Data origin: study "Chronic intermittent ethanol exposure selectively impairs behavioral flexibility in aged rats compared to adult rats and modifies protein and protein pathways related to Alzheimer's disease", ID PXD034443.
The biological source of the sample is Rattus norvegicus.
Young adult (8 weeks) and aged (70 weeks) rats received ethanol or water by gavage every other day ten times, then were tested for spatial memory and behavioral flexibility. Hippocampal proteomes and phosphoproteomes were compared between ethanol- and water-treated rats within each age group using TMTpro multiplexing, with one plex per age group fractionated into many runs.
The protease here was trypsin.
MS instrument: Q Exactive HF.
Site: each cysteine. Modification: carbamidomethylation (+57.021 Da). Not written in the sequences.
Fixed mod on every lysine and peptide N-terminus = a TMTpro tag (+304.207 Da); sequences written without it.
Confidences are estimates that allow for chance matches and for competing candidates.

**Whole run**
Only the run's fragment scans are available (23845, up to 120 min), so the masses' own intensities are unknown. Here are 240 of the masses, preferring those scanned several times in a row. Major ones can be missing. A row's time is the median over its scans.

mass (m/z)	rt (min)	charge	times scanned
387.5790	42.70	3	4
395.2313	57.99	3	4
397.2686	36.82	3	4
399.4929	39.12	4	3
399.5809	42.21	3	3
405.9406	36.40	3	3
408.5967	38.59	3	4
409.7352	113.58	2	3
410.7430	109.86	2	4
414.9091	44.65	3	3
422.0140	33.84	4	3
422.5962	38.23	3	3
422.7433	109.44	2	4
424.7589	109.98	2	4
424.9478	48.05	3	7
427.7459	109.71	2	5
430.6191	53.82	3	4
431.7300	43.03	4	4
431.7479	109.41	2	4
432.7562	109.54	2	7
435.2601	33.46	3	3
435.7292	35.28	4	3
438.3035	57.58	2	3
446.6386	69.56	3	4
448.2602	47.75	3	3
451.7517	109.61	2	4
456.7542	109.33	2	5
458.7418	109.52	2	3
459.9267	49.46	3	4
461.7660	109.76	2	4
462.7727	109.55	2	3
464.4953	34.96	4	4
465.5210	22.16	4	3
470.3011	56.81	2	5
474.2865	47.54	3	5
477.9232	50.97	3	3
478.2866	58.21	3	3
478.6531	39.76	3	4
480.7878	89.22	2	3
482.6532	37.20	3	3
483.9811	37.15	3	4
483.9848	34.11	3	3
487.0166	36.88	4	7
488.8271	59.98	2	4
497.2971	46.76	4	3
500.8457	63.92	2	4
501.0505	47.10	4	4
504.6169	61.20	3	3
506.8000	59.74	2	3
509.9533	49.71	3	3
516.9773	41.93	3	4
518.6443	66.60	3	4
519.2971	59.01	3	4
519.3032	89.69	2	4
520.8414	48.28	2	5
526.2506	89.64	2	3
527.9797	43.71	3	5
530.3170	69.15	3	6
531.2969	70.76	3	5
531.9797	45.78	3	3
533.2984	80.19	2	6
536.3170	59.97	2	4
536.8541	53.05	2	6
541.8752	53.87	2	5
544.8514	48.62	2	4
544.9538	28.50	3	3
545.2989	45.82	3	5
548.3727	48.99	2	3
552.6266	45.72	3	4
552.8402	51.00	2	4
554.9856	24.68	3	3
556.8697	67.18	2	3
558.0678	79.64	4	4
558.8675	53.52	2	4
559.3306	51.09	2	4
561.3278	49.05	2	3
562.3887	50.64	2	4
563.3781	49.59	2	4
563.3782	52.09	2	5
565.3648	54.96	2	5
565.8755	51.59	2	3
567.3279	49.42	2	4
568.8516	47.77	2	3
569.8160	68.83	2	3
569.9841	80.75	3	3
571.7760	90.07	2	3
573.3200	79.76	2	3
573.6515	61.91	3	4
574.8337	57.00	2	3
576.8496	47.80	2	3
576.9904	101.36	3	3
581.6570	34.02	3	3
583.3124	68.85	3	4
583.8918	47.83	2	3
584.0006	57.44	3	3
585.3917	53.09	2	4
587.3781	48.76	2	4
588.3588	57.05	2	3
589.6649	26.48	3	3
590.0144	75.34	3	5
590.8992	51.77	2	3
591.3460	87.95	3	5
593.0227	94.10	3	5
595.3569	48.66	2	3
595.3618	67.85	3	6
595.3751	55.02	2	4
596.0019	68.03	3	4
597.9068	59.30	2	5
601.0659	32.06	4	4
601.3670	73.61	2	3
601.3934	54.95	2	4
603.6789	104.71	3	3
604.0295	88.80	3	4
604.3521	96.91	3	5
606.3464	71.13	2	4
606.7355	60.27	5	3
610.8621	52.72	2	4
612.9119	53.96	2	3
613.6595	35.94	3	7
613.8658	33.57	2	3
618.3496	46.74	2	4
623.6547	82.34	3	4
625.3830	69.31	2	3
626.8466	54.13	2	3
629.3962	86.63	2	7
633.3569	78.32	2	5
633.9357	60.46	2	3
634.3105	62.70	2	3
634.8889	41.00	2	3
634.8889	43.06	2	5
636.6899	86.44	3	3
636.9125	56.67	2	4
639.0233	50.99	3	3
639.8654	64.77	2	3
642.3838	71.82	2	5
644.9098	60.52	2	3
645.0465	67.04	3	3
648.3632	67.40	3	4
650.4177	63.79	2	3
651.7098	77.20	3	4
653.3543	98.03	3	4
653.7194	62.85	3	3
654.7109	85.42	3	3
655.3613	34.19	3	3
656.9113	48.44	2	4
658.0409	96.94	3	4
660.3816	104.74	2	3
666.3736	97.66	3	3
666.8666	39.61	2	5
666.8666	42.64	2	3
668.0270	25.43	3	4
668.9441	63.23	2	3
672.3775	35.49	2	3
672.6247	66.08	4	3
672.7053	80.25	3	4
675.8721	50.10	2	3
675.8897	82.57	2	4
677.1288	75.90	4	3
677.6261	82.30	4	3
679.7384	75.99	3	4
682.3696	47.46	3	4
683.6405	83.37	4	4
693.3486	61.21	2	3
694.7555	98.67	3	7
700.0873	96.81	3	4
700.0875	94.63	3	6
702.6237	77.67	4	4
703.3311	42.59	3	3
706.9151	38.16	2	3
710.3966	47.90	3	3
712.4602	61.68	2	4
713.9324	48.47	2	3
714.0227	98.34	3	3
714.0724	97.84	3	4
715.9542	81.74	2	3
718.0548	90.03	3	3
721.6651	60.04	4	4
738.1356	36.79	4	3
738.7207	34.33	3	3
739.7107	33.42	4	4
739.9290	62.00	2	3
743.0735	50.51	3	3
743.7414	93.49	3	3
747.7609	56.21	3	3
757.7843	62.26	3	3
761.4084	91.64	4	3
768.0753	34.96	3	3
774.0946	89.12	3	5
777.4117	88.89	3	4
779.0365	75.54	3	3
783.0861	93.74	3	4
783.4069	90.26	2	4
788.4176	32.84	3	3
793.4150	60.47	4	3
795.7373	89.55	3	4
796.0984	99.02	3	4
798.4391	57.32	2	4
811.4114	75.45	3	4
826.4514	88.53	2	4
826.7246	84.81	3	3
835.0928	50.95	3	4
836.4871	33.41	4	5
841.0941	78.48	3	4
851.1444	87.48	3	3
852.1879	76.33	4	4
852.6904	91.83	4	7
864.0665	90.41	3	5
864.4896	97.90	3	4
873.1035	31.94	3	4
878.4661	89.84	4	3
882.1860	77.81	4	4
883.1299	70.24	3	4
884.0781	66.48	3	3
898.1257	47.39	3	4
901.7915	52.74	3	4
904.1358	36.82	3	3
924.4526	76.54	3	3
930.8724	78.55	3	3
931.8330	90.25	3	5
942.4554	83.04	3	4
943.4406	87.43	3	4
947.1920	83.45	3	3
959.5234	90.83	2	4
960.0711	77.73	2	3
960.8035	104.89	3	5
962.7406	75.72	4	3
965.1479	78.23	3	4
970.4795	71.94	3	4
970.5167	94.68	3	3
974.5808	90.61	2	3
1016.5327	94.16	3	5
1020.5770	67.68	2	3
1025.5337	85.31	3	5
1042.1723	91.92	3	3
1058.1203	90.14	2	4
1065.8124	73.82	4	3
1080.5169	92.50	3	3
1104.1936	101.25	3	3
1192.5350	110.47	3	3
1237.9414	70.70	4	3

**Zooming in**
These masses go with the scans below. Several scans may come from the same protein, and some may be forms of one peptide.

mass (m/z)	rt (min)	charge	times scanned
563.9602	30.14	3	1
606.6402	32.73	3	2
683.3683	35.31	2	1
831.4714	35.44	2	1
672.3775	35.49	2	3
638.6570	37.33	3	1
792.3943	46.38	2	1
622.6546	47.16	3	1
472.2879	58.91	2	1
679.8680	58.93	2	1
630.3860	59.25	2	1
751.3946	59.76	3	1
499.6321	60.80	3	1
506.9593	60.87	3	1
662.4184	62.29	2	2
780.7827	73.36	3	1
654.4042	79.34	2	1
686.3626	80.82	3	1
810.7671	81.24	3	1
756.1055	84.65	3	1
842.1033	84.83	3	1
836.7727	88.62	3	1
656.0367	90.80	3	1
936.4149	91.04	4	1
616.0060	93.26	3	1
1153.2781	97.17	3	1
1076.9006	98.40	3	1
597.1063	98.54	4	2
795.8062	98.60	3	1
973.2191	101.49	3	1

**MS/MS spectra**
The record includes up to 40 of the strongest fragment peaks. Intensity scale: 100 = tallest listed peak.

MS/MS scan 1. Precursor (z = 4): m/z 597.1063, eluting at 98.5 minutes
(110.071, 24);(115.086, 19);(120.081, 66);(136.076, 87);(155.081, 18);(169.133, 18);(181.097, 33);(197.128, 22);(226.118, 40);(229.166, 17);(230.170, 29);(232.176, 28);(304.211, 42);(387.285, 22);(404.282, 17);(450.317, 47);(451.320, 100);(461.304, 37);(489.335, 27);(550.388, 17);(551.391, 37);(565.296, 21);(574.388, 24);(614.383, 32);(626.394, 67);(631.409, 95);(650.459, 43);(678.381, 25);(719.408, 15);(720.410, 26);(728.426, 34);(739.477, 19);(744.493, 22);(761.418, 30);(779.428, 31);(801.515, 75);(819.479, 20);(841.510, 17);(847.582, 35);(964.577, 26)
Explained peaks: 451.320 (y1) | 614.383 (y2) | 728.426 (y3) | 841.510 (y4) | 404.282 (b1) | 461.304 (b2) | 574.388 (b3) | 631.409 (b4) | 744.493 (b5) | 801.515 (b6) | 964.577 (b7) | 226.118 (int. PQ) | 136.076 (Y immonium)
Peptide call: VGLGLGYLELPQINYK, 99%

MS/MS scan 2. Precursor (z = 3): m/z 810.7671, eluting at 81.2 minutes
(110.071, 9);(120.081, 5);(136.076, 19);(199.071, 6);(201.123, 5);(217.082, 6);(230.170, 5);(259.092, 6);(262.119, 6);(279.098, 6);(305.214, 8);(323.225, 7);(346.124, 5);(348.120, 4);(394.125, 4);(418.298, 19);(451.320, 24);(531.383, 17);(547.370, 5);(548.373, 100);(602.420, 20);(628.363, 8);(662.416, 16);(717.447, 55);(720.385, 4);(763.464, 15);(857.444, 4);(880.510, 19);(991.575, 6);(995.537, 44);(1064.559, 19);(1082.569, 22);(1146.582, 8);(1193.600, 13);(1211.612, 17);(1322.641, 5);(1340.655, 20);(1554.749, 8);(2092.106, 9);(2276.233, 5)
Explained peaks: 451.320 (y1) | 548.373 (y2) | 662.416 (y3) | 763.464 (y4) | 991.575 (y6) | 418.298 (b1) | 531.383 (b2) | 602.420 (b3) | 717.447 (b4) | 880.510 (b5) | 995.537 (b6) | 1082.569 (b7) | 1211.612 (b8) | 1340.655 (b9) | 1554.749 (b11) | 1064.559 (b7-H2O) | 1193.600 (b8-H2O) | 1322.641 (b9-H2O) | 199.071 (int. SE-H2O) | 217.082 (int. SE) | 259.092 (int. EE) | 279.098 (int. DY) | 346.124 (int. SEE) | 394.125 (int. DYD) | 136.076 (Y immonium) | 305.214 (whole tag)
Peptide call: ILADYDSEEVDLTNPK, 99%

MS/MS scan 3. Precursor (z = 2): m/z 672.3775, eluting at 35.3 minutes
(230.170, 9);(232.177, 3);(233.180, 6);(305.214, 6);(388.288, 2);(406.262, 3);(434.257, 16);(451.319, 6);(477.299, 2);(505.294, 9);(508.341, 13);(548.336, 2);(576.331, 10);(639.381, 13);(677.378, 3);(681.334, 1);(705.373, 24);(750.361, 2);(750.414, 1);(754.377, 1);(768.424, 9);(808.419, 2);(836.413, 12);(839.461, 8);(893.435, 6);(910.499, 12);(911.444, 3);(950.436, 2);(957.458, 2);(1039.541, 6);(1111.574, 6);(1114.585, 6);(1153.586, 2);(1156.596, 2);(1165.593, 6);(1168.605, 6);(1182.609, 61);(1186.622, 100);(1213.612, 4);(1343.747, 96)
Explained peaks: 451.319 (y1) | 508.341 (y2) | 639.381 (y3) | 768.424 (y4) | 839.461 (y5) | 910.499 (y6) | 434.257 (b1) | 505.294 (b2) | 576.331 (b3) | 705.373 (b4) | 836.413 (b5) | 893.435 (b6) | 750.414 (y4-H2O) | 406.262 (a1) | 477.299 (a2) | 548.336 (a3) | 677.378 (a4) | 808.419 (a5) | 1343.747 (precursor) | 305.214 (whole tag)
Peptide call: EAAEMGK, 99%

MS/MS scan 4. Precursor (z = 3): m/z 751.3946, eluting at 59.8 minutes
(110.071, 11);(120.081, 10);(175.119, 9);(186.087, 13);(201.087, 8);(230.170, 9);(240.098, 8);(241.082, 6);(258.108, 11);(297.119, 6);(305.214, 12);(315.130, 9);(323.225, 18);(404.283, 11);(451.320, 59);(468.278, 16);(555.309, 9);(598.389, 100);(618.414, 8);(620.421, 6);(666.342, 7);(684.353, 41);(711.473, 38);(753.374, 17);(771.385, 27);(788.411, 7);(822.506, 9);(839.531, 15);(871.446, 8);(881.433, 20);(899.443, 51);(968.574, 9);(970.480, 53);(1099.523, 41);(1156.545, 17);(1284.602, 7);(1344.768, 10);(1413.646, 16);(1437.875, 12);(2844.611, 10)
Explained peaks: 451.320 (y1) | 598.389 (y2) | 711.473 (y3) | 839.531 (y4) | 968.574 (y5) | 468.278 (b1) | 555.309 (b2) | 684.353 (b3) | 771.385 (b4) | 899.443 (b5) | 970.480 (b6) | 1099.523 (b7) | 1156.545 (b8) | 1284.602 (b9) | 1413.646 (b10) | 822.506 (y4-NH3) | 666.342 (b3-H2O) | 753.374 (b4-H2O) | 881.433 (b5-H2O) | 871.446 (a5) | 186.087 (int. GQ) | 201.087 (int. AE) | 240.098 (int. QE-H2O) | 258.108 (int. QE) | 297.119 (int. EGQ-H2O) | 315.130 (int. EGQ) | 120.081 (F immonium) | 305.214 (whole tag)
Peptide call: YSESQAEGQEQLFK, 99%

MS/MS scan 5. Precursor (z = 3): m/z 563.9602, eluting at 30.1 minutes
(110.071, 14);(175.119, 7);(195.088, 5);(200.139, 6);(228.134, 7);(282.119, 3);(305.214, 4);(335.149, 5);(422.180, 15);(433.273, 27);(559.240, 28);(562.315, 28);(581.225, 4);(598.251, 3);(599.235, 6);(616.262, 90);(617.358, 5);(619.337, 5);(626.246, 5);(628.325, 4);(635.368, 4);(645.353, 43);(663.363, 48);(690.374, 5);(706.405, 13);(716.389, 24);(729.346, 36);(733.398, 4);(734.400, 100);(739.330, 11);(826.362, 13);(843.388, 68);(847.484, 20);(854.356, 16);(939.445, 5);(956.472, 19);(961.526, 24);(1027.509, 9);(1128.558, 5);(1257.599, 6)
Explained peaks: 175.119 (y1) | 335.149 (y2) | 422.180 (y3) | 559.240 (y4) | 616.262 (y5) | 729.346 (y6) | 843.388 (y7) | 956.472 (y8) | 1027.509 (y9) | 1128.558 (y10) | 1257.599 (y11) | 433.273 (b1) | 562.315 (b2) | 663.363 (b3) | 734.400 (b4) | 847.484 (b5) | 961.526 (b6) | 598.251 (y5-H2O) | 599.235 (y5-NH3) | 826.362 (y7-NH3) | 939.445 (y8-NH3) | 645.353 (b3-H2O) | 716.389 (b4-H2O) | 635.368 (a3) | 706.405 (a4) | 195.088 (int. GH) | 200.139 (int. IN-CO) | 228.134 (int. IN) | 282.119 (int. GHS) | 110.071 (H immonium) | 305.214 (whole tag)
Peptide call: QETAINIGHSCR, 99%

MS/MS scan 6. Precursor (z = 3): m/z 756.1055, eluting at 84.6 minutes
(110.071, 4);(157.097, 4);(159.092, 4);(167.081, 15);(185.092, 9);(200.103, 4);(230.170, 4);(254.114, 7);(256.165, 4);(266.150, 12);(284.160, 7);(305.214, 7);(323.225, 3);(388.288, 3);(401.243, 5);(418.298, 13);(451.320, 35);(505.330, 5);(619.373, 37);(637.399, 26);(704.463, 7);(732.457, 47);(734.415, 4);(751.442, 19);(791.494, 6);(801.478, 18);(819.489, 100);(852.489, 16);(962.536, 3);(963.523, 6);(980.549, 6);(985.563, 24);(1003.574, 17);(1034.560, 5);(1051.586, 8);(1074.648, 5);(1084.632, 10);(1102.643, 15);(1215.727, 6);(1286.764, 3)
Explained peaks: 451.320 (y1) | 637.399 (y2) | 751.442 (y3) | 852.489 (y4) | 980.549 (y5) | 1051.586 (y6) | 418.298 (b1) | 505.330 (b2) | 619.373 (b3) | 732.457 (b4) | 819.489 (b5) | 1003.574 (b7) | 1102.643 (b8) | 1215.727 (b9) | 1286.764 (b10) | 734.415 (y3-NH3) | 962.536 (y5-H2O) | 963.523 (y5-NH3) | 1034.560 (y6-NH3) | 801.478 (b5-H2O) | 985.563 (b7-H2O) | 1084.632 (b8-H2O) | 704.463 (a4) | 791.494 (a5) | 1074.648 (a8) | 157.097 (int. SP-CO) | 167.081 (int. SP-H2O) | 185.092 (int. SP) | 200.103 (int. AQ) | 266.150 (int. PSV-H2O) | 284.160 (int. PSV) | 159.092 (W immonium) | 305.214 (whole tag)
Peptide call: LSNLSPSVIAQTNWK, 99%

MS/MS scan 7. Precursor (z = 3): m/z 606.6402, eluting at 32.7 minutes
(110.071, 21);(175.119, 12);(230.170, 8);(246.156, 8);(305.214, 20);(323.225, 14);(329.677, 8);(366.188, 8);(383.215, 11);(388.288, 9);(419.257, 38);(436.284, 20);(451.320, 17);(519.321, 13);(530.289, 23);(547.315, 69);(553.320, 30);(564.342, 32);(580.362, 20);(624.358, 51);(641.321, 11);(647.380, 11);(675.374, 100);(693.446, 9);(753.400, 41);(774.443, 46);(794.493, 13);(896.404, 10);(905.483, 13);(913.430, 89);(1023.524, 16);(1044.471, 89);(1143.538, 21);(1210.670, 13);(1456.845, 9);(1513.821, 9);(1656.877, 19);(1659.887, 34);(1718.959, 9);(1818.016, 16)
Explained peaks: 175.119 (y1) | 246.156 (y2) | 383.215 (y3) | 553.320 (y5) | 624.358 (y6) | 753.400 (y7) | 913.430 (y8) | 1044.471 (y9) | 1143.538 (y10) | 419.257 (b1) | 547.315 (b2) | 675.374 (b3) | 774.443 (b4) | 905.483 (b5) | 366.188 (y3-NH3) | 896.404 (y8-NH3) | 530.289 (b2-NH3) | 519.321 (a2) | 647.380 (a3) | 110.071 (H immonium) | 305.214 (whole tag)
Peptide call: NQQVMCEAGLHAR, 99%

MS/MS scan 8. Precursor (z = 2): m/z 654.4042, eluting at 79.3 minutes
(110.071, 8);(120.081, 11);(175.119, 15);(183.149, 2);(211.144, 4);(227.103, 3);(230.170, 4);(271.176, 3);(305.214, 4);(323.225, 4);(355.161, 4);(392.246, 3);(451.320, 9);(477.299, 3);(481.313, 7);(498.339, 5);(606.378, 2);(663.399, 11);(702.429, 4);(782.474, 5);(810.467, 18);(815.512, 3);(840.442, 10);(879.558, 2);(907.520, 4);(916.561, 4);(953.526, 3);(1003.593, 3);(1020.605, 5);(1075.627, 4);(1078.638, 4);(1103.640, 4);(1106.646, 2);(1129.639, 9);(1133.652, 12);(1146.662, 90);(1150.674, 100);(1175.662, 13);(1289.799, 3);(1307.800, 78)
Explained peaks: 175.119 (y1) | 498.339 (y4) | 702.429 (y6) | 815.512 (y7) | 916.561 (y8) | 392.246 (b1) | 606.378 (b3) | 663.399 (b4) | 810.467 (b5) | 907.520 (b6) | 1020.605 (b7) | 271.176 (y2-NH3) | 481.313 (y4-NH3) | 782.474 (a5) | 1307.800 (precursor) | 120.081 (F immonium) | 305.214 (whole tag)
Peptide call: STLGFPLIR, 99%

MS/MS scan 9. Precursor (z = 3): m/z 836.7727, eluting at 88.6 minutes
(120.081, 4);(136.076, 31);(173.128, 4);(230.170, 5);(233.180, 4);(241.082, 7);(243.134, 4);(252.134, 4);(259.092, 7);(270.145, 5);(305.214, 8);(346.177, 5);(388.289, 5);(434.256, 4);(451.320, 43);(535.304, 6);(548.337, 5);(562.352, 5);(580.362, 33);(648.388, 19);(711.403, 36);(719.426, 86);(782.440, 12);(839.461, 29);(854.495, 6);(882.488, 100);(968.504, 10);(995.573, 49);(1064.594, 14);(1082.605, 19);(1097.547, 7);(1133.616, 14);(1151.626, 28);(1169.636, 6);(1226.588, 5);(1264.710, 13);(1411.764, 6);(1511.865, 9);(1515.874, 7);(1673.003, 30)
Explained peaks: 451.320 (y1) | 580.362 (y2) | 711.403 (y3) | 782.440 (y4) | 839.461 (y5) | 968.504 (y6) | 1097.547 (y7) | 1226.588 (y8) | 434.256 (b1) | 535.304 (b2) | 648.388 (b3) | 719.426 (b4) | 882.488 (b5) | 995.573 (b6) | 1082.605 (b7) | 1169.636 (b8) | 1411.764 (b10) | 562.352 (y2-H2O) | 1064.594 (b7-H2O) | 1151.626 (b8-H2O) | 1264.710 (b9-H2O) | 854.495 (a5) | 241.082 (int. EE-H2O) | 243.134 (int. LE) | 259.092 (int. EE) | 136.076 (Y immonium) | 305.214 (whole tag)
Peptide call: ETLAYLSSLEEEGAMEK, 99%

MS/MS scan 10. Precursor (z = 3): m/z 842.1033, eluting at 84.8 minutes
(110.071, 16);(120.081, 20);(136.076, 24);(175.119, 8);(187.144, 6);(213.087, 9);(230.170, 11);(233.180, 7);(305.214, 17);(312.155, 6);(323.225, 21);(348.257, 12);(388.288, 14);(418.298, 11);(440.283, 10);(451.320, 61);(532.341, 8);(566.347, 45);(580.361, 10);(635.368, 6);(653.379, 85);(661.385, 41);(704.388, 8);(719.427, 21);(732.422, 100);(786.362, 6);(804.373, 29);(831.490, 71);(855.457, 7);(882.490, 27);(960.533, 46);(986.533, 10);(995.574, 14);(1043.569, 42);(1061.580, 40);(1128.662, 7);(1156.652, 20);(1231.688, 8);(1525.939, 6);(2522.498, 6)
Relative to scan 9, the neutral mass is about 15.99 Da heavier. Recurring here: scan 9's b4, b5, b6, y1 and y2. Moved by the same mass: scan 9's y5 to 855.457.
Explained peaks: 451.320 (y1) | 580.361 (y2) | 855.457 (y5) | 719.427 (b4) | 882.490 (b5) | 995.574 (b6) | 136.076 (Y immonium) | 305.214 (whole tag)
Peptide call: ETLAYLSSLEEEGAM(ox)EK, 90%

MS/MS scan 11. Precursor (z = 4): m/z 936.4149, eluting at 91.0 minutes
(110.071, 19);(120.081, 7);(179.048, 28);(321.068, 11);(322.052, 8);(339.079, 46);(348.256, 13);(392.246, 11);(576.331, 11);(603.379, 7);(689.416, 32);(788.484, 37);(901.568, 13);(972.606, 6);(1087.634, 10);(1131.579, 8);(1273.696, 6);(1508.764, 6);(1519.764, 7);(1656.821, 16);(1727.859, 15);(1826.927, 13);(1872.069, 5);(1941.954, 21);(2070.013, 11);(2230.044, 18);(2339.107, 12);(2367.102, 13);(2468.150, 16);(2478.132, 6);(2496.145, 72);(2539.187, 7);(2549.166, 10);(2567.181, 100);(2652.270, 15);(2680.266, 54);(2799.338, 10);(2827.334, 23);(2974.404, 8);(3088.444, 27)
Explained peaks: 179.048 (y1) | 339.079 (y2) | 392.246 (b1) | 576.331 (b3) | 689.416 (b4) | 788.484 (b5) | 901.568 (b6) | 972.606 (b7) | 1087.634 (b8) | 1273.696 (b10) | 1519.764 (b12) | 1656.821 (b13) | 1727.859 (b14) | 1826.927 (b15) | 1941.954 (b16) | 2070.013 (b17) | 2230.044 (b18) | 2367.102 (b19) | 2496.145 (b20) | 2567.181 (b21) | 2680.266 (b22) | 2827.334 (b23) | 2974.404 (b24) | 3088.444 (b25) | 321.068 (y2-H2O) | 2478.132 (b20-H2O) | 2549.166 (b21-H2O) | 2339.107 (a19) | 2468.150 (a20) | 2539.187 (a21) | 2652.270 (a22) | 2799.338 (a23) | 110.071 (H immonium) | 120.081 (F immonium)
Peptide call: SPSIVLADADMDHAVDQCHEALFFNMGQCC, 99%

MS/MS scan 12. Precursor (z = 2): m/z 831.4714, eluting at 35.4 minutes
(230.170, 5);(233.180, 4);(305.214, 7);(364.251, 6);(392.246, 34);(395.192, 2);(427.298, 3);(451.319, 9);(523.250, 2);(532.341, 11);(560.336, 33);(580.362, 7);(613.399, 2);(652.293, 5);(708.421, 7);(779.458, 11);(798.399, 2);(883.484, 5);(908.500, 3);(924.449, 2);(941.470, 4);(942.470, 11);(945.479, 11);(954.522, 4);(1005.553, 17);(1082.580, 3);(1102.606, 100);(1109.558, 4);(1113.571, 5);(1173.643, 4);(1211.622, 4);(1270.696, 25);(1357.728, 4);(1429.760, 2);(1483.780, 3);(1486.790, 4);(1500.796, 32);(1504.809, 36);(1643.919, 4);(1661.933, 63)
Explained peaks: 451.319 (y1) | 580.362 (y2) | 708.421 (y3) | 779.458 (y4) | 908.500 (y5) | 1005.553 (y6) | 1102.606 (y7) | 1173.643 (y8) | 1270.696 (y9) | 392.246 (b1) | 560.336 (b3) | 883.484 (b6) | 954.522 (b7) | 1082.580 (b8) | 1211.622 (b9) | 364.251 (a1) | 532.341 (a3) | 1661.933 (precursor) | 395.192 (int. APPE) | 523.250 (int. PPEAQ) | 652.293 (int. PPEAQE) | 305.214 (whole tag)
Peptide call: SPAPPEAQEK, 99%

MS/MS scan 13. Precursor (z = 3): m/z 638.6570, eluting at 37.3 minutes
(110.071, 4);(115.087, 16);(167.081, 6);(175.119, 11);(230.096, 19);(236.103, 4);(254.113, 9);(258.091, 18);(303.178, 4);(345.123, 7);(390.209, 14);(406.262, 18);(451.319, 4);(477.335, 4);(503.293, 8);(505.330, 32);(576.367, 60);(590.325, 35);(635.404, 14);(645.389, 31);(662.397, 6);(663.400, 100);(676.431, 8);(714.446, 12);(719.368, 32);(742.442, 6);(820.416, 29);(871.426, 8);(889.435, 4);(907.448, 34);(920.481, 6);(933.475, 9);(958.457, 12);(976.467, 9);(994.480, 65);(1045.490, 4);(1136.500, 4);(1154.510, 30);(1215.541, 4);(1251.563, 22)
Explained peaks: 175.119 (y1) | 303.178 (y2) | 390.209 (y3) | 503.293 (y4) | 590.325 (y5) | 719.368 (y6) | 820.416 (y7) | 907.448 (y8) | 994.480 (y9) | 1154.510 (y10) | 1251.563 (y11) | 406.262 (b1) | 505.330 (b2) | 576.367 (b3) | 663.400 (b4) | 920.481 (b6) | 889.435 (y8-H2O) | 976.467 (y9-H2O) | 1136.500 (y10-H2O) | 645.389 (b4-H2O) | 742.442 (b5-H2O) | 477.335 (a2) | 635.404 (a4) | 230.096 (int. PC-CO) | 258.091 (int. PC) | 345.123 (int. SPC)
Peptide call: TVASPCSSTESLSQR, 99%

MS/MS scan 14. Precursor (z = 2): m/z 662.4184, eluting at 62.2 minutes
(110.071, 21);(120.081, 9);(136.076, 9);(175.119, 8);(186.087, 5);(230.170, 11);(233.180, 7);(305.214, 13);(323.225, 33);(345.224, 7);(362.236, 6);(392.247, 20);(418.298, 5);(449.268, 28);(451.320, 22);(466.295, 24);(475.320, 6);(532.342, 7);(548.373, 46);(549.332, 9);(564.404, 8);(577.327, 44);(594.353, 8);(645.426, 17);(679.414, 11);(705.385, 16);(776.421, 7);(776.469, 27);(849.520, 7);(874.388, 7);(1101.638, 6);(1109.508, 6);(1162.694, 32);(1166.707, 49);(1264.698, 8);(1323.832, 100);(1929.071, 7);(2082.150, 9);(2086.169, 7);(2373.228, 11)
Explained peaks: 451.320 (y1) | 548.373 (y2) | 679.414 (y3) | 849.520 (y5) | 362.236 (b1) | 475.320 (b2) | 532.342 (b3) | 645.426 (b4) | 776.469 (b5) | 1323.832 (precursor) | 305.214 (whole tag)
Peptide call: GIGIMPK, 99%

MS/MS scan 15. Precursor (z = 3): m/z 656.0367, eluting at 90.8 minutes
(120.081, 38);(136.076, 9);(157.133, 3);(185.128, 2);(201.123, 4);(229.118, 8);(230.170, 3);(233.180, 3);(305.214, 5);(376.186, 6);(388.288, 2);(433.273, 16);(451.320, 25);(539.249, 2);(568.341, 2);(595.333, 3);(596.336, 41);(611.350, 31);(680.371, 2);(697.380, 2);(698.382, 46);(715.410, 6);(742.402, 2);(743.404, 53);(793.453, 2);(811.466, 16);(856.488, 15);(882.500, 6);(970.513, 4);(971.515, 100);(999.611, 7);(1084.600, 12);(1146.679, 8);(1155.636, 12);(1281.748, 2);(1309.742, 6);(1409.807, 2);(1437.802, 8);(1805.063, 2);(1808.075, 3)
Explained peaks: 451.320 (y1) | 611.350 (y2) | 698.382 (y3) | 811.466 (y4) | 882.500 (y5) | 433.273 (b1) | 596.336 (b2) | 743.404 (b3) | 856.488 (b4) | 971.515 (b5) | 1084.600 (b6) | 1155.636 (b7) | 680.371 (y3-H2O) | 793.453 (y4-H2O) | 568.341 (a2) | 715.410 (a3) | 157.133 (int. LA-CO) | 185.128 (int. LA) | 201.123 (int. LS) | 229.118 (int. LD) | 376.186 (int. FLD) | 539.249 (int. YFLD) | 120.081 (F immonium) | 136.076 (Y immonium) | 305.214 (whole tag)
Peptide call: QYFLDLALSCK, 99%

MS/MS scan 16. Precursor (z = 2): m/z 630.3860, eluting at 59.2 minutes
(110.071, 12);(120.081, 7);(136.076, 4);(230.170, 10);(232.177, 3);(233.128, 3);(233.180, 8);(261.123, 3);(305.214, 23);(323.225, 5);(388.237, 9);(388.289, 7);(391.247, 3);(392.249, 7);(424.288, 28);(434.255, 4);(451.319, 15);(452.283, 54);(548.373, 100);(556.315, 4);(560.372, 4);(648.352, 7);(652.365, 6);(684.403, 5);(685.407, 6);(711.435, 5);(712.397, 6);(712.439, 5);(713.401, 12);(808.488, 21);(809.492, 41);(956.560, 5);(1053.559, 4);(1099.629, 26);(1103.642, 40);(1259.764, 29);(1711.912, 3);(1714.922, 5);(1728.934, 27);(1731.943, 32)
Explained peaks: none made
Peptide call: unidentified

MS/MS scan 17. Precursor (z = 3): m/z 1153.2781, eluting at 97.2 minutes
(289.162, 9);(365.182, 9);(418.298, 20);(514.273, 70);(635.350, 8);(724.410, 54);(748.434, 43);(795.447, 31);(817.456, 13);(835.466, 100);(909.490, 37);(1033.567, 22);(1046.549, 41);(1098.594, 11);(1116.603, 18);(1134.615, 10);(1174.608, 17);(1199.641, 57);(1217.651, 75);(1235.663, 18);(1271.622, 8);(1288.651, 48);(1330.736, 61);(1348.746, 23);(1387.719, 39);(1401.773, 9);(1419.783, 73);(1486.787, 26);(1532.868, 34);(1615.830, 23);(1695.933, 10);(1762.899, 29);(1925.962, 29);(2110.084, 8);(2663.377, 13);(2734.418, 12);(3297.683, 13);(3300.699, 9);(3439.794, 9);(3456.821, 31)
Explained peaks: 289.162 (y3) | 514.273 (y5) | 724.410 (y7) | 795.447 (y8) | 909.490 (y9) | 1046.549 (y10) | 1174.608 (y11) | 1288.651 (y12) | 1387.719 (y13) | 1486.787 (y14) | 1615.830 (y15) | 1762.899 (y16) | 1925.962 (y17) | 2110.084 (y19) | 418.298 (b1) | 635.350 (b3) | 748.434 (b4) | 835.466 (b5) | 1033.567 (b7) | 1134.615 (b8) | 1235.663 (b9) | 1348.746 (b10) | 1419.783 (b11) | 1532.868 (b12) | 1695.933 (b13) | 2663.377 (b21) | 2734.418 (b22) | 1271.622 (y12-NH3) | 817.456 (b5-H2O) | 1116.603 (b8-H2O) | 1217.651 (b9-H2O) | 1330.736 (b10-H2O) | 1401.773 (b11-H2O)
Peptide call: ICGLSPTTTLAIYFEVVNQHNAPIPQGGR, 99%

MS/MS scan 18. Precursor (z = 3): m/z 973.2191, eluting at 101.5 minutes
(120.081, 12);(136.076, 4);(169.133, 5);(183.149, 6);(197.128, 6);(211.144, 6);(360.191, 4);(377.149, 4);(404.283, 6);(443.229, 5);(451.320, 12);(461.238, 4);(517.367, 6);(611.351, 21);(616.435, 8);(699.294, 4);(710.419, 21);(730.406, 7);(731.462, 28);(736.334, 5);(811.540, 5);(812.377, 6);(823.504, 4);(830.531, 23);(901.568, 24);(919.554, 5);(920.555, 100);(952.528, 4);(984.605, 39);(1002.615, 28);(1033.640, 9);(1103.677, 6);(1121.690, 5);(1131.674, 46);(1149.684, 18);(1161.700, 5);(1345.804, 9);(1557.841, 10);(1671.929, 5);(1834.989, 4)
Explained peaks: 451.320 (y1) | 611.351 (y2) | 710.419 (y3) | 823.504 (y4) | 920.555 (y5) | 1033.640 (y6) | 1161.700 (y8) | 404.283 (b1) | 517.367 (b2) | 616.435 (b3) | 731.462 (b4) | 830.531 (b5) | 901.568 (b6) | 1002.615 (b7) | 1149.684 (b8) | 1345.804 (b10) | 984.605 (b7-H2O) | 1131.674 (b8-H2O) | 1121.690 (a8) | 169.133 (int. PV-CO) | 183.149 (int. IP-CO) | 197.128 (int. PV) | 211.144 (int. IP) | 360.191 (int. PVY) | 377.149 (int. TM(ox)GA) | 461.238 (int. PVYT) | 120.081 (F immonium) | 136.076 (Y immonium)
Peptide call: VLVDVATFPVYTM(ox)GAIPIVCK, 99%

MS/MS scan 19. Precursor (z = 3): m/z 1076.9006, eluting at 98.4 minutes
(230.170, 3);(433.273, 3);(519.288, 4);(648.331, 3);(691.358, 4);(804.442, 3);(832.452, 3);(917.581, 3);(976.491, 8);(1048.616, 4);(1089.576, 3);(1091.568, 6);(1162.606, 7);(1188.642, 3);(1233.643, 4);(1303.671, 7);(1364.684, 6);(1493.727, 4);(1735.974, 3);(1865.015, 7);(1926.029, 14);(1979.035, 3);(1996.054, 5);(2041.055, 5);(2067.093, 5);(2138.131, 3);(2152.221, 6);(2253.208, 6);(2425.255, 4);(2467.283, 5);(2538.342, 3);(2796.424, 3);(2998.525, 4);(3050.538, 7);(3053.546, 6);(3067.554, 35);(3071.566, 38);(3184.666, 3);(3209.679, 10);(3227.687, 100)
Explained peaks: 519.288 (y5) | 648.331 (y6) | 832.452 (y8) | 1091.568 (y11) | 1162.606 (y12) | 1233.643 (y13) | 1364.684 (y14) | 1493.727 (y15) | 1926.029 (y16) | 2041.055 (y17) | 2253.208 (y19) | 2425.255 (y21) | 2538.342 (y22) | 2796.424 (y24) | 433.273 (b1) | 691.358 (b3) | 804.442 (b4) | 976.491 (b6) | 1089.576 (b7) | 1188.642 (b8) | 1303.671 (b9) | 1735.974 (b10) | 1865.015 (b11) | 1996.054 (b12) | 2067.093 (b13) | 2138.131 (b14) | 1979.035 (b12-NH3)
Peptide call: QEELGDLVDKEMAATSAAIEAATTR, 99%

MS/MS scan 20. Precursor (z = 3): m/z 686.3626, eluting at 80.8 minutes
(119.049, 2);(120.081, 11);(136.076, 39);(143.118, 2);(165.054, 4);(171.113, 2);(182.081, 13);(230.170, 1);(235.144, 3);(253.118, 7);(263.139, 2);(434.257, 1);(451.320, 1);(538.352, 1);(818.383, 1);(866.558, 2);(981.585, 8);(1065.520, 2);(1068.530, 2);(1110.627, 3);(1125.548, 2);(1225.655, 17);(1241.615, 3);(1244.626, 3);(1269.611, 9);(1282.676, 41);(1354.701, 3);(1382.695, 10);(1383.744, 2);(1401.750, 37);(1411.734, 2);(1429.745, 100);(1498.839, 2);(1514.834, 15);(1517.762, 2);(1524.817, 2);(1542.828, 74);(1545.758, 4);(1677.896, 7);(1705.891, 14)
Explained peaks: 182.081 (y1) | 253.118 (y2) | 434.257 (b1) | 866.558 (b2) | 981.585 (b3) | 1110.627 (b4) | 1225.655 (b5) | 1282.676 (b6) | 1429.745 (b7) | 1542.828 (b8) | 1705.891 (b9) | 1411.734 (b7-H2O) | 1524.817 (b8-H2O) | 1401.750 (a7) | 1514.834 (a8) | 1677.896 (a9) | 143.118 (int. VA-CO) | 171.113 (int. VA) | 235.144 (int. YV-CO) | 263.139 (int. YV) | 120.081 (F immonium) | 136.076 (Y immonium)
Peptide call: EKDEDGFLYVAY, 99%

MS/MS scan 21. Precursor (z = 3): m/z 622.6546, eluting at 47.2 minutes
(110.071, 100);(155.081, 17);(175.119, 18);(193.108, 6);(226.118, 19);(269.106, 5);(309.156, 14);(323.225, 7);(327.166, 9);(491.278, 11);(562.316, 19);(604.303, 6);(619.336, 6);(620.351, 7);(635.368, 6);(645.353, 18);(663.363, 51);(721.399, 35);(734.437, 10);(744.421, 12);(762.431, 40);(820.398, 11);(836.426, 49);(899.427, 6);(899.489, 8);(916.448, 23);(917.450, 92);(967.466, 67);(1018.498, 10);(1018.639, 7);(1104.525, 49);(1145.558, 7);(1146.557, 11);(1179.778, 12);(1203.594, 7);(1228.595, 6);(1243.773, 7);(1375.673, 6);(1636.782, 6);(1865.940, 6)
Explained peaks: 175.119 (y1) | 620.351 (y5) | 721.399 (y6) | 836.426 (y7) | 967.466 (y8) | 1104.525 (y9) | 1203.594 (y10) | 1375.673 (y12) | 491.278 (b2) | 562.316 (b3) | 663.363 (b4) | 762.431 (b5) | 899.489 (b6) | 1145.558 (b8) | 645.353 (b4-H2O) | 744.421 (b5-H2O) | 1228.595 (b9-H2O) | 635.368 (a4) | 734.437 (a5) | 1865.940 (precursor) | 269.106 (int. HM) | 110.071 (H immonium)
Peptide call: GEATVHMDTFQVAR, 99%

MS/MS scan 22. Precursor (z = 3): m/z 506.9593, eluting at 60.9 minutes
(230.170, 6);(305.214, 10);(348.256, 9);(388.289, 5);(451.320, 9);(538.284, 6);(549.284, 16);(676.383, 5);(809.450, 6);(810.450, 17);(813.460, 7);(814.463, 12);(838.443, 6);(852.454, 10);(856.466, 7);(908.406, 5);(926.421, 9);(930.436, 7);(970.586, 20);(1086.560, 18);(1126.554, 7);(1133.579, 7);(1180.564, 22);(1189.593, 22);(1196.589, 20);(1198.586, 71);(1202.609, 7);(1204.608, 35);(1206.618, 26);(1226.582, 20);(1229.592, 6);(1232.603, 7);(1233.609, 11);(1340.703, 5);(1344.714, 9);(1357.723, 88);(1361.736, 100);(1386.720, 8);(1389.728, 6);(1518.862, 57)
Explained peaks: none made
Peptide call: unidentified

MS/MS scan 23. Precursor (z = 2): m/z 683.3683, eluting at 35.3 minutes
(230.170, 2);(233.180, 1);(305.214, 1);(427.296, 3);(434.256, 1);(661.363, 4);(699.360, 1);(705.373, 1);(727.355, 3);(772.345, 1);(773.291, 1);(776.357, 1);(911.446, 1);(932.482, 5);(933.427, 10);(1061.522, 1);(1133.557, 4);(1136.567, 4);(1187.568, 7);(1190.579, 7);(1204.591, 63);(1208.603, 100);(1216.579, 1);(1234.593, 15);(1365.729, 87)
Explained peaks: 932.482 (y6) | 434.256 (b1) | 727.355 (b4) | 699.360 (a4) | 1365.729 (precursor) | 305.214 (whole tag)
Peptide call: EAAEMGK + a sodium ion in place of a proton (+21.982 Da) (site open), 25%; something else, 75%

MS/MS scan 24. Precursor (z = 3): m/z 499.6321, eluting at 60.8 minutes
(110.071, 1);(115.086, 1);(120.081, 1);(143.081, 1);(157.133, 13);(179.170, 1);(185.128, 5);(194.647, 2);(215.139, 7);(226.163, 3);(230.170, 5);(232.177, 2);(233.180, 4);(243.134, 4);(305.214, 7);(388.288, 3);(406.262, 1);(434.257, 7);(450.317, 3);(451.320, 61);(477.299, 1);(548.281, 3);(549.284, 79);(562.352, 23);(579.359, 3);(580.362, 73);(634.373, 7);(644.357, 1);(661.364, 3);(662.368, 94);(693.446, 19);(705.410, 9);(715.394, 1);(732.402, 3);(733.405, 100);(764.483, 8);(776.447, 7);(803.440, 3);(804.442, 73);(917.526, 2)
Explained peaks: 451.320 (y1) | 226.163 (y1++) | 580.362 (y2) | 693.446 (y3) | 764.483 (y4) | 434.257 (b1) | 549.284 (b2) | 662.368 (b3) | 733.405 (b4) | 804.442 (b5) | 917.526 (b6) | 562.352 (y2-H2O) | 644.357 (b3-H2O) | 715.394 (b4-H2O) | 406.262 (a1) | 634.373 (a3) | 705.410 (a4) | 776.447 (a5) | 115.086 (int. AA-CO) | 143.081 (int. AA) | 157.133 (int. LA-CO) | 185.128 (int. LA) | 215.139 (int. LE-CO) | 243.134 (int. LE) | 305.214 (whole tag)
Peptide call: EDLAALEK, 99%

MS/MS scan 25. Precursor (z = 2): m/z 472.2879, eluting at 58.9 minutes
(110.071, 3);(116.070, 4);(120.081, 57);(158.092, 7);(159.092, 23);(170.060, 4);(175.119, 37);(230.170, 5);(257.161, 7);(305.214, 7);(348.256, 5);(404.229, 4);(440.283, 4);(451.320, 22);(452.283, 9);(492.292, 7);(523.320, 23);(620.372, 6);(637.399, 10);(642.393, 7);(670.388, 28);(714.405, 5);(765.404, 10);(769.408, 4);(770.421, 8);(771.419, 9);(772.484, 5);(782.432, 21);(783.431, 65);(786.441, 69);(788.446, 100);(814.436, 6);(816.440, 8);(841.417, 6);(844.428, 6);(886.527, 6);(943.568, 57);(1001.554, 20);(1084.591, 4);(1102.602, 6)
Explained peaks: none made
Peptide call: unidentified

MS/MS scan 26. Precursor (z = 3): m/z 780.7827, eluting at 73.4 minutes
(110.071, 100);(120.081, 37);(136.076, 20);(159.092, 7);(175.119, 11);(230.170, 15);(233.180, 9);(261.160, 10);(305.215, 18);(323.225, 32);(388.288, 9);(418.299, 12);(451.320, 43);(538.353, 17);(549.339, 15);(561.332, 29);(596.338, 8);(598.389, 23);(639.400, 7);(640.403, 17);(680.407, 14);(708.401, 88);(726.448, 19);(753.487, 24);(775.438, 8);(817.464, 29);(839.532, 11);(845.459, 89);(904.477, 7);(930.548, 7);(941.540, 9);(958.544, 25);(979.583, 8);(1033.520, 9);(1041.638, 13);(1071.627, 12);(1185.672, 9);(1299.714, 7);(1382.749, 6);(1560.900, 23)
Explained peaks: 451.320 (y1) | 598.389 (y2) | 726.448 (y3) | 839.532 (y4) | 561.332 (b3) | 708.401 (b4) | 845.459 (b5) | 958.544 (b6) | 1071.627 (b7) | 1185.672 (b8) | 1299.714 (b9) | 1382.749 (b10-H2O) | 680.407 (a4) | 817.464 (a5) | 930.548 (a6) | 110.071 (H immonium) | 120.081 (F immonium) | 305.215 (whole tag)
Peptide call: GQAFHILNNTTIQFK, 99%

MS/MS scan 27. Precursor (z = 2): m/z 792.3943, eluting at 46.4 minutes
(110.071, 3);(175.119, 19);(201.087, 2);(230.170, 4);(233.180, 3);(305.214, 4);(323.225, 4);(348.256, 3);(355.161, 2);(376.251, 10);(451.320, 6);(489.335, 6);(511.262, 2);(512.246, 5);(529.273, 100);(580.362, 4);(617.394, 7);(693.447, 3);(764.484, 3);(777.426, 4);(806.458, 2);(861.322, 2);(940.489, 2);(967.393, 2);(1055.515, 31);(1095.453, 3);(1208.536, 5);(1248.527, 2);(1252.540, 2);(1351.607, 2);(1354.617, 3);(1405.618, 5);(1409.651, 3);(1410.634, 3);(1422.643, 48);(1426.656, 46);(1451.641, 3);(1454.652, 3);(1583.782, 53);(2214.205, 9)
Explained peaks: 175.119 (y1) | 529.273 (y5) | 967.393 (y8) | 1095.453 (y9) | 1208.536 (y10) | 376.251 (b1) | 489.335 (b2) | 617.394 (b3) | 777.426 (b4) | 940.489 (b5) | 1055.515 (b6) | 511.262 (y5-H2O) | 512.246 (y5-NH3) | 348.256 (a1) | 1583.782 (precursor) | 355.161 (int. DPAA) | 305.214 (whole tag)
Peptide call: ALQCYDPAADR, 99%

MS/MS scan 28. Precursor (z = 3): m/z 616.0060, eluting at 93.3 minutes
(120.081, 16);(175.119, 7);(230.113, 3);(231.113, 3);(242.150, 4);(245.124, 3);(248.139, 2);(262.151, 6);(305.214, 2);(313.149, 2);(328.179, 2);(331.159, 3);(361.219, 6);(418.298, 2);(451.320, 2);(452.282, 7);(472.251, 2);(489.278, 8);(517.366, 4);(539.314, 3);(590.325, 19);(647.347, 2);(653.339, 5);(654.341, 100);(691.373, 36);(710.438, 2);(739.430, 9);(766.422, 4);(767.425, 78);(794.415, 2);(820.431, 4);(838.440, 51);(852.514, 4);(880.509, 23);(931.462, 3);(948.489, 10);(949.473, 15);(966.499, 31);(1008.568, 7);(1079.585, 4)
Explained peaks: 175.119 (y1) | 262.151 (y2) | 361.219 (y3) | 489.278 (y4) | 590.325 (y5) | 691.373 (y6) | 838.440 (y7) | 966.499 (y8) | 1079.585 (y9) | 452.282 (b1) | 539.314 (b2) | 654.341 (b3) | 767.425 (b4) | 880.509 (b5) | 1008.568 (b6) | 245.124 (y2-NH3) | 472.251 (y4-NH3) | 820.431 (y7-H2O) | 948.489 (y8-H2O) | 949.473 (y8-NH3) | 739.430 (a4) | 852.514 (a5) | 230.113 (int. TQ) | 242.150 (int. LQ) | 313.149 (int. TTQ-H2O) | 331.159 (int. TTQ) | 120.081 (F immonium) | 305.214 (whole tag)
Peptide call: FSDLLQFTTQVSR, 99%

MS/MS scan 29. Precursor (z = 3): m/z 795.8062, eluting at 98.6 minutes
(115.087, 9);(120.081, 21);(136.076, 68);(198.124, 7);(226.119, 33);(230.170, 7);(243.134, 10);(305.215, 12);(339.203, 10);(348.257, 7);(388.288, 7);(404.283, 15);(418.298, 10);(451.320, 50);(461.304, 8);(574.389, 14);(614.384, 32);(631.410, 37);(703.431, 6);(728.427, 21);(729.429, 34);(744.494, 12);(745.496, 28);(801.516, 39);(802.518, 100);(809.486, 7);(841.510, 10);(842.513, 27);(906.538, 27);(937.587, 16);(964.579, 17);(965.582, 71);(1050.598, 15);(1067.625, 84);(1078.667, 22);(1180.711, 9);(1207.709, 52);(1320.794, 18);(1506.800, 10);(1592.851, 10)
Same neutral mass as scan 1, at another charge and at about the same time. Recurring here: that scan's b4, b5, b6, b7, y1, y2, y3 and y4.
Explained peaks: 451.320 (y1) | 614.384 (y2) | 728.427 (y3) | 841.510 (y4) | 404.283 (b1) | 461.304 (b2) | 574.389 (b3) | 631.410 (b4) | 744.494 (b5) | 801.516 (b6) | 964.579 (b7) | 339.203 (int. LPQ) | 136.076 (Y immonium) | 305.215 (whole tag)
Peptide call: VGLGLGYLELPQINYK, 99%

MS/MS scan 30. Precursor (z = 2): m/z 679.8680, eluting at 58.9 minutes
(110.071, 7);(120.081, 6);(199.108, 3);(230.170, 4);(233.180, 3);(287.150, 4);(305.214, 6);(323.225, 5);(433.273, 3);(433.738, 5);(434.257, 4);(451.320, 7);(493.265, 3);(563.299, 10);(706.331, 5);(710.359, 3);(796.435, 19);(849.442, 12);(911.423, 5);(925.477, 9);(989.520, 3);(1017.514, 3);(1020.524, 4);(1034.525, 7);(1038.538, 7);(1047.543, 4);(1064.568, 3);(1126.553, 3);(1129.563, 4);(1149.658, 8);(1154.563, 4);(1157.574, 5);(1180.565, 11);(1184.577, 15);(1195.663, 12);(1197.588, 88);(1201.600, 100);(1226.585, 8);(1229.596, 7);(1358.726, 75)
Explained peaks: 493.265 (y4) | 796.435 (y6) | 925.477 (y7) | 434.257 (b1) | 563.299 (b2) | 433.738 (b4++) | 1064.568 (b6) | 849.442 (b4-NH3) | 1047.543 (b6-NH3) | 1358.726 (precursor) | 120.081 (F immonium) | 305.214 (whole tag)
Peptide call: EEFRPTIY, 99%

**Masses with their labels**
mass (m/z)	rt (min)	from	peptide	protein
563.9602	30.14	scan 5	QETAINIGHSCR	Atp8a1
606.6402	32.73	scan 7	NQQVMCEAGLHAR	Wdfy3
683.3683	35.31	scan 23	EAAEMGK and a sodium ion in place of a proton (+21.982 Da), position not fixed by the fragments (only a guess)	Eef1a2 (or a close relative), if the peptide is right
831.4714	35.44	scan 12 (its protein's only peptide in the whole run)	SPAPPEAQEK	Cox17 (rests on one peptide)
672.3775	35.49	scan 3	EAAEMGK	Eef1a2 (or a close relative)
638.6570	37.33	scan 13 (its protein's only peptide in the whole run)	TVASPCSSTESLSQR	Zbtb18 (rests on one peptide)
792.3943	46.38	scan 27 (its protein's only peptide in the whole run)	ALQCYDPAADR	Klhl26 (rests on one peptide)
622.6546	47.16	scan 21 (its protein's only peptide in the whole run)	GEATVHMDTFQVAR	Pid1 (rests on one peptide)
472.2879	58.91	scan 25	no label	-
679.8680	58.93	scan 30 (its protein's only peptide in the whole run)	EEFRPTIY	Gna13 (rests on one peptide)
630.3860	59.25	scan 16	no label	-
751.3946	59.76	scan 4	YSESQAEGQEQLFK	Vps13d
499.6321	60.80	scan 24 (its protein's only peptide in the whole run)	EDLAALEK	Tuba3a (or a close relative) (rests on one peptide)
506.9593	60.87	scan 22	no label	-
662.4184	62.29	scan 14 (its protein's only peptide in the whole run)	GIGIMPK	Coro2a (rests on one peptide)
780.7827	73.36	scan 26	GQAFHILNNTTIQFK	Vps13d
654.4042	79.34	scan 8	STLGFPLIR	Vps13d
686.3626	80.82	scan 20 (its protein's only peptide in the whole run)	EKDEDGFLYVAY	Gabarapl2 (rests on one peptide)
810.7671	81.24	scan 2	ILADYDSEEVDLTNPK	Wdfy3
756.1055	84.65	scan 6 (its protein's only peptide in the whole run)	LSNLSPSVIAQTNWK	Dennd5a (rests on one peptide)
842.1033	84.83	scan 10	ETLAYLSSLEEEGAM(ox)EK	Hip1
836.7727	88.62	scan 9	ETLAYLSSLEEEGAMEK	Hip1
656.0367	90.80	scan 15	QYFLDLALSCK	Atp8a1
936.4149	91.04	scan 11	SPSIVLADADMDHAVDQCHEALFFNMGQCC	Aldh1b1
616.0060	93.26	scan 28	FSDLLQFTTQVSR	Wdfy3
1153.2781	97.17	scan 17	ICGLSPTTTLAIYFEVVNQHNAPIPQGGR	Sec23a
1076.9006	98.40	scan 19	QEELGDLVDKEMAATSAAIEAATTR	Hip1
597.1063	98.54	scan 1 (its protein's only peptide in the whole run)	VGLGLGYLELPQINYK	Flii (rests on one peptide)
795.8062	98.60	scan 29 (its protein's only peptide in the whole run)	VGLGLGYLELPQINYK	Flii (rests on one peptide)
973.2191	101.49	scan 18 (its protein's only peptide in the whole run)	VLVDVATFPVYTM(ox)GAIPIVCK	Endod1 (rests on one peptide)

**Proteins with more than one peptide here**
- Scans 2, 7 and 28: 3 peptides of WD repeat and FYVE domain-containing protein 3 (Wdfy3, A0A8I6A7K7). These scans cover residues 74-86, 891-903 and 2733-2748 of its 3525 residues.
- Scans 4, 8 and 26: 3 peptides of Vacuolar protein sorting 13 homolog D (Vps13d, A0A8I6GHP9). These scans cover residues 1484-1498, 4016-4024 and 4245-4258 of its 4390 residues.
- Scans 5 and 15: 2 peptides of Phospholipid-transporting ATPase (Atp8a1, A6JDA0). These scans cover residues 674-685 and 744-754 of its 1088 residues.
- Scans 9, 10 and 19: 2 peptides of Huntingtin interacting protein 1 (Hip1, A0ABK0LGQ7). These scans cover residues 743-759 and 788-812 of its 1049 residues.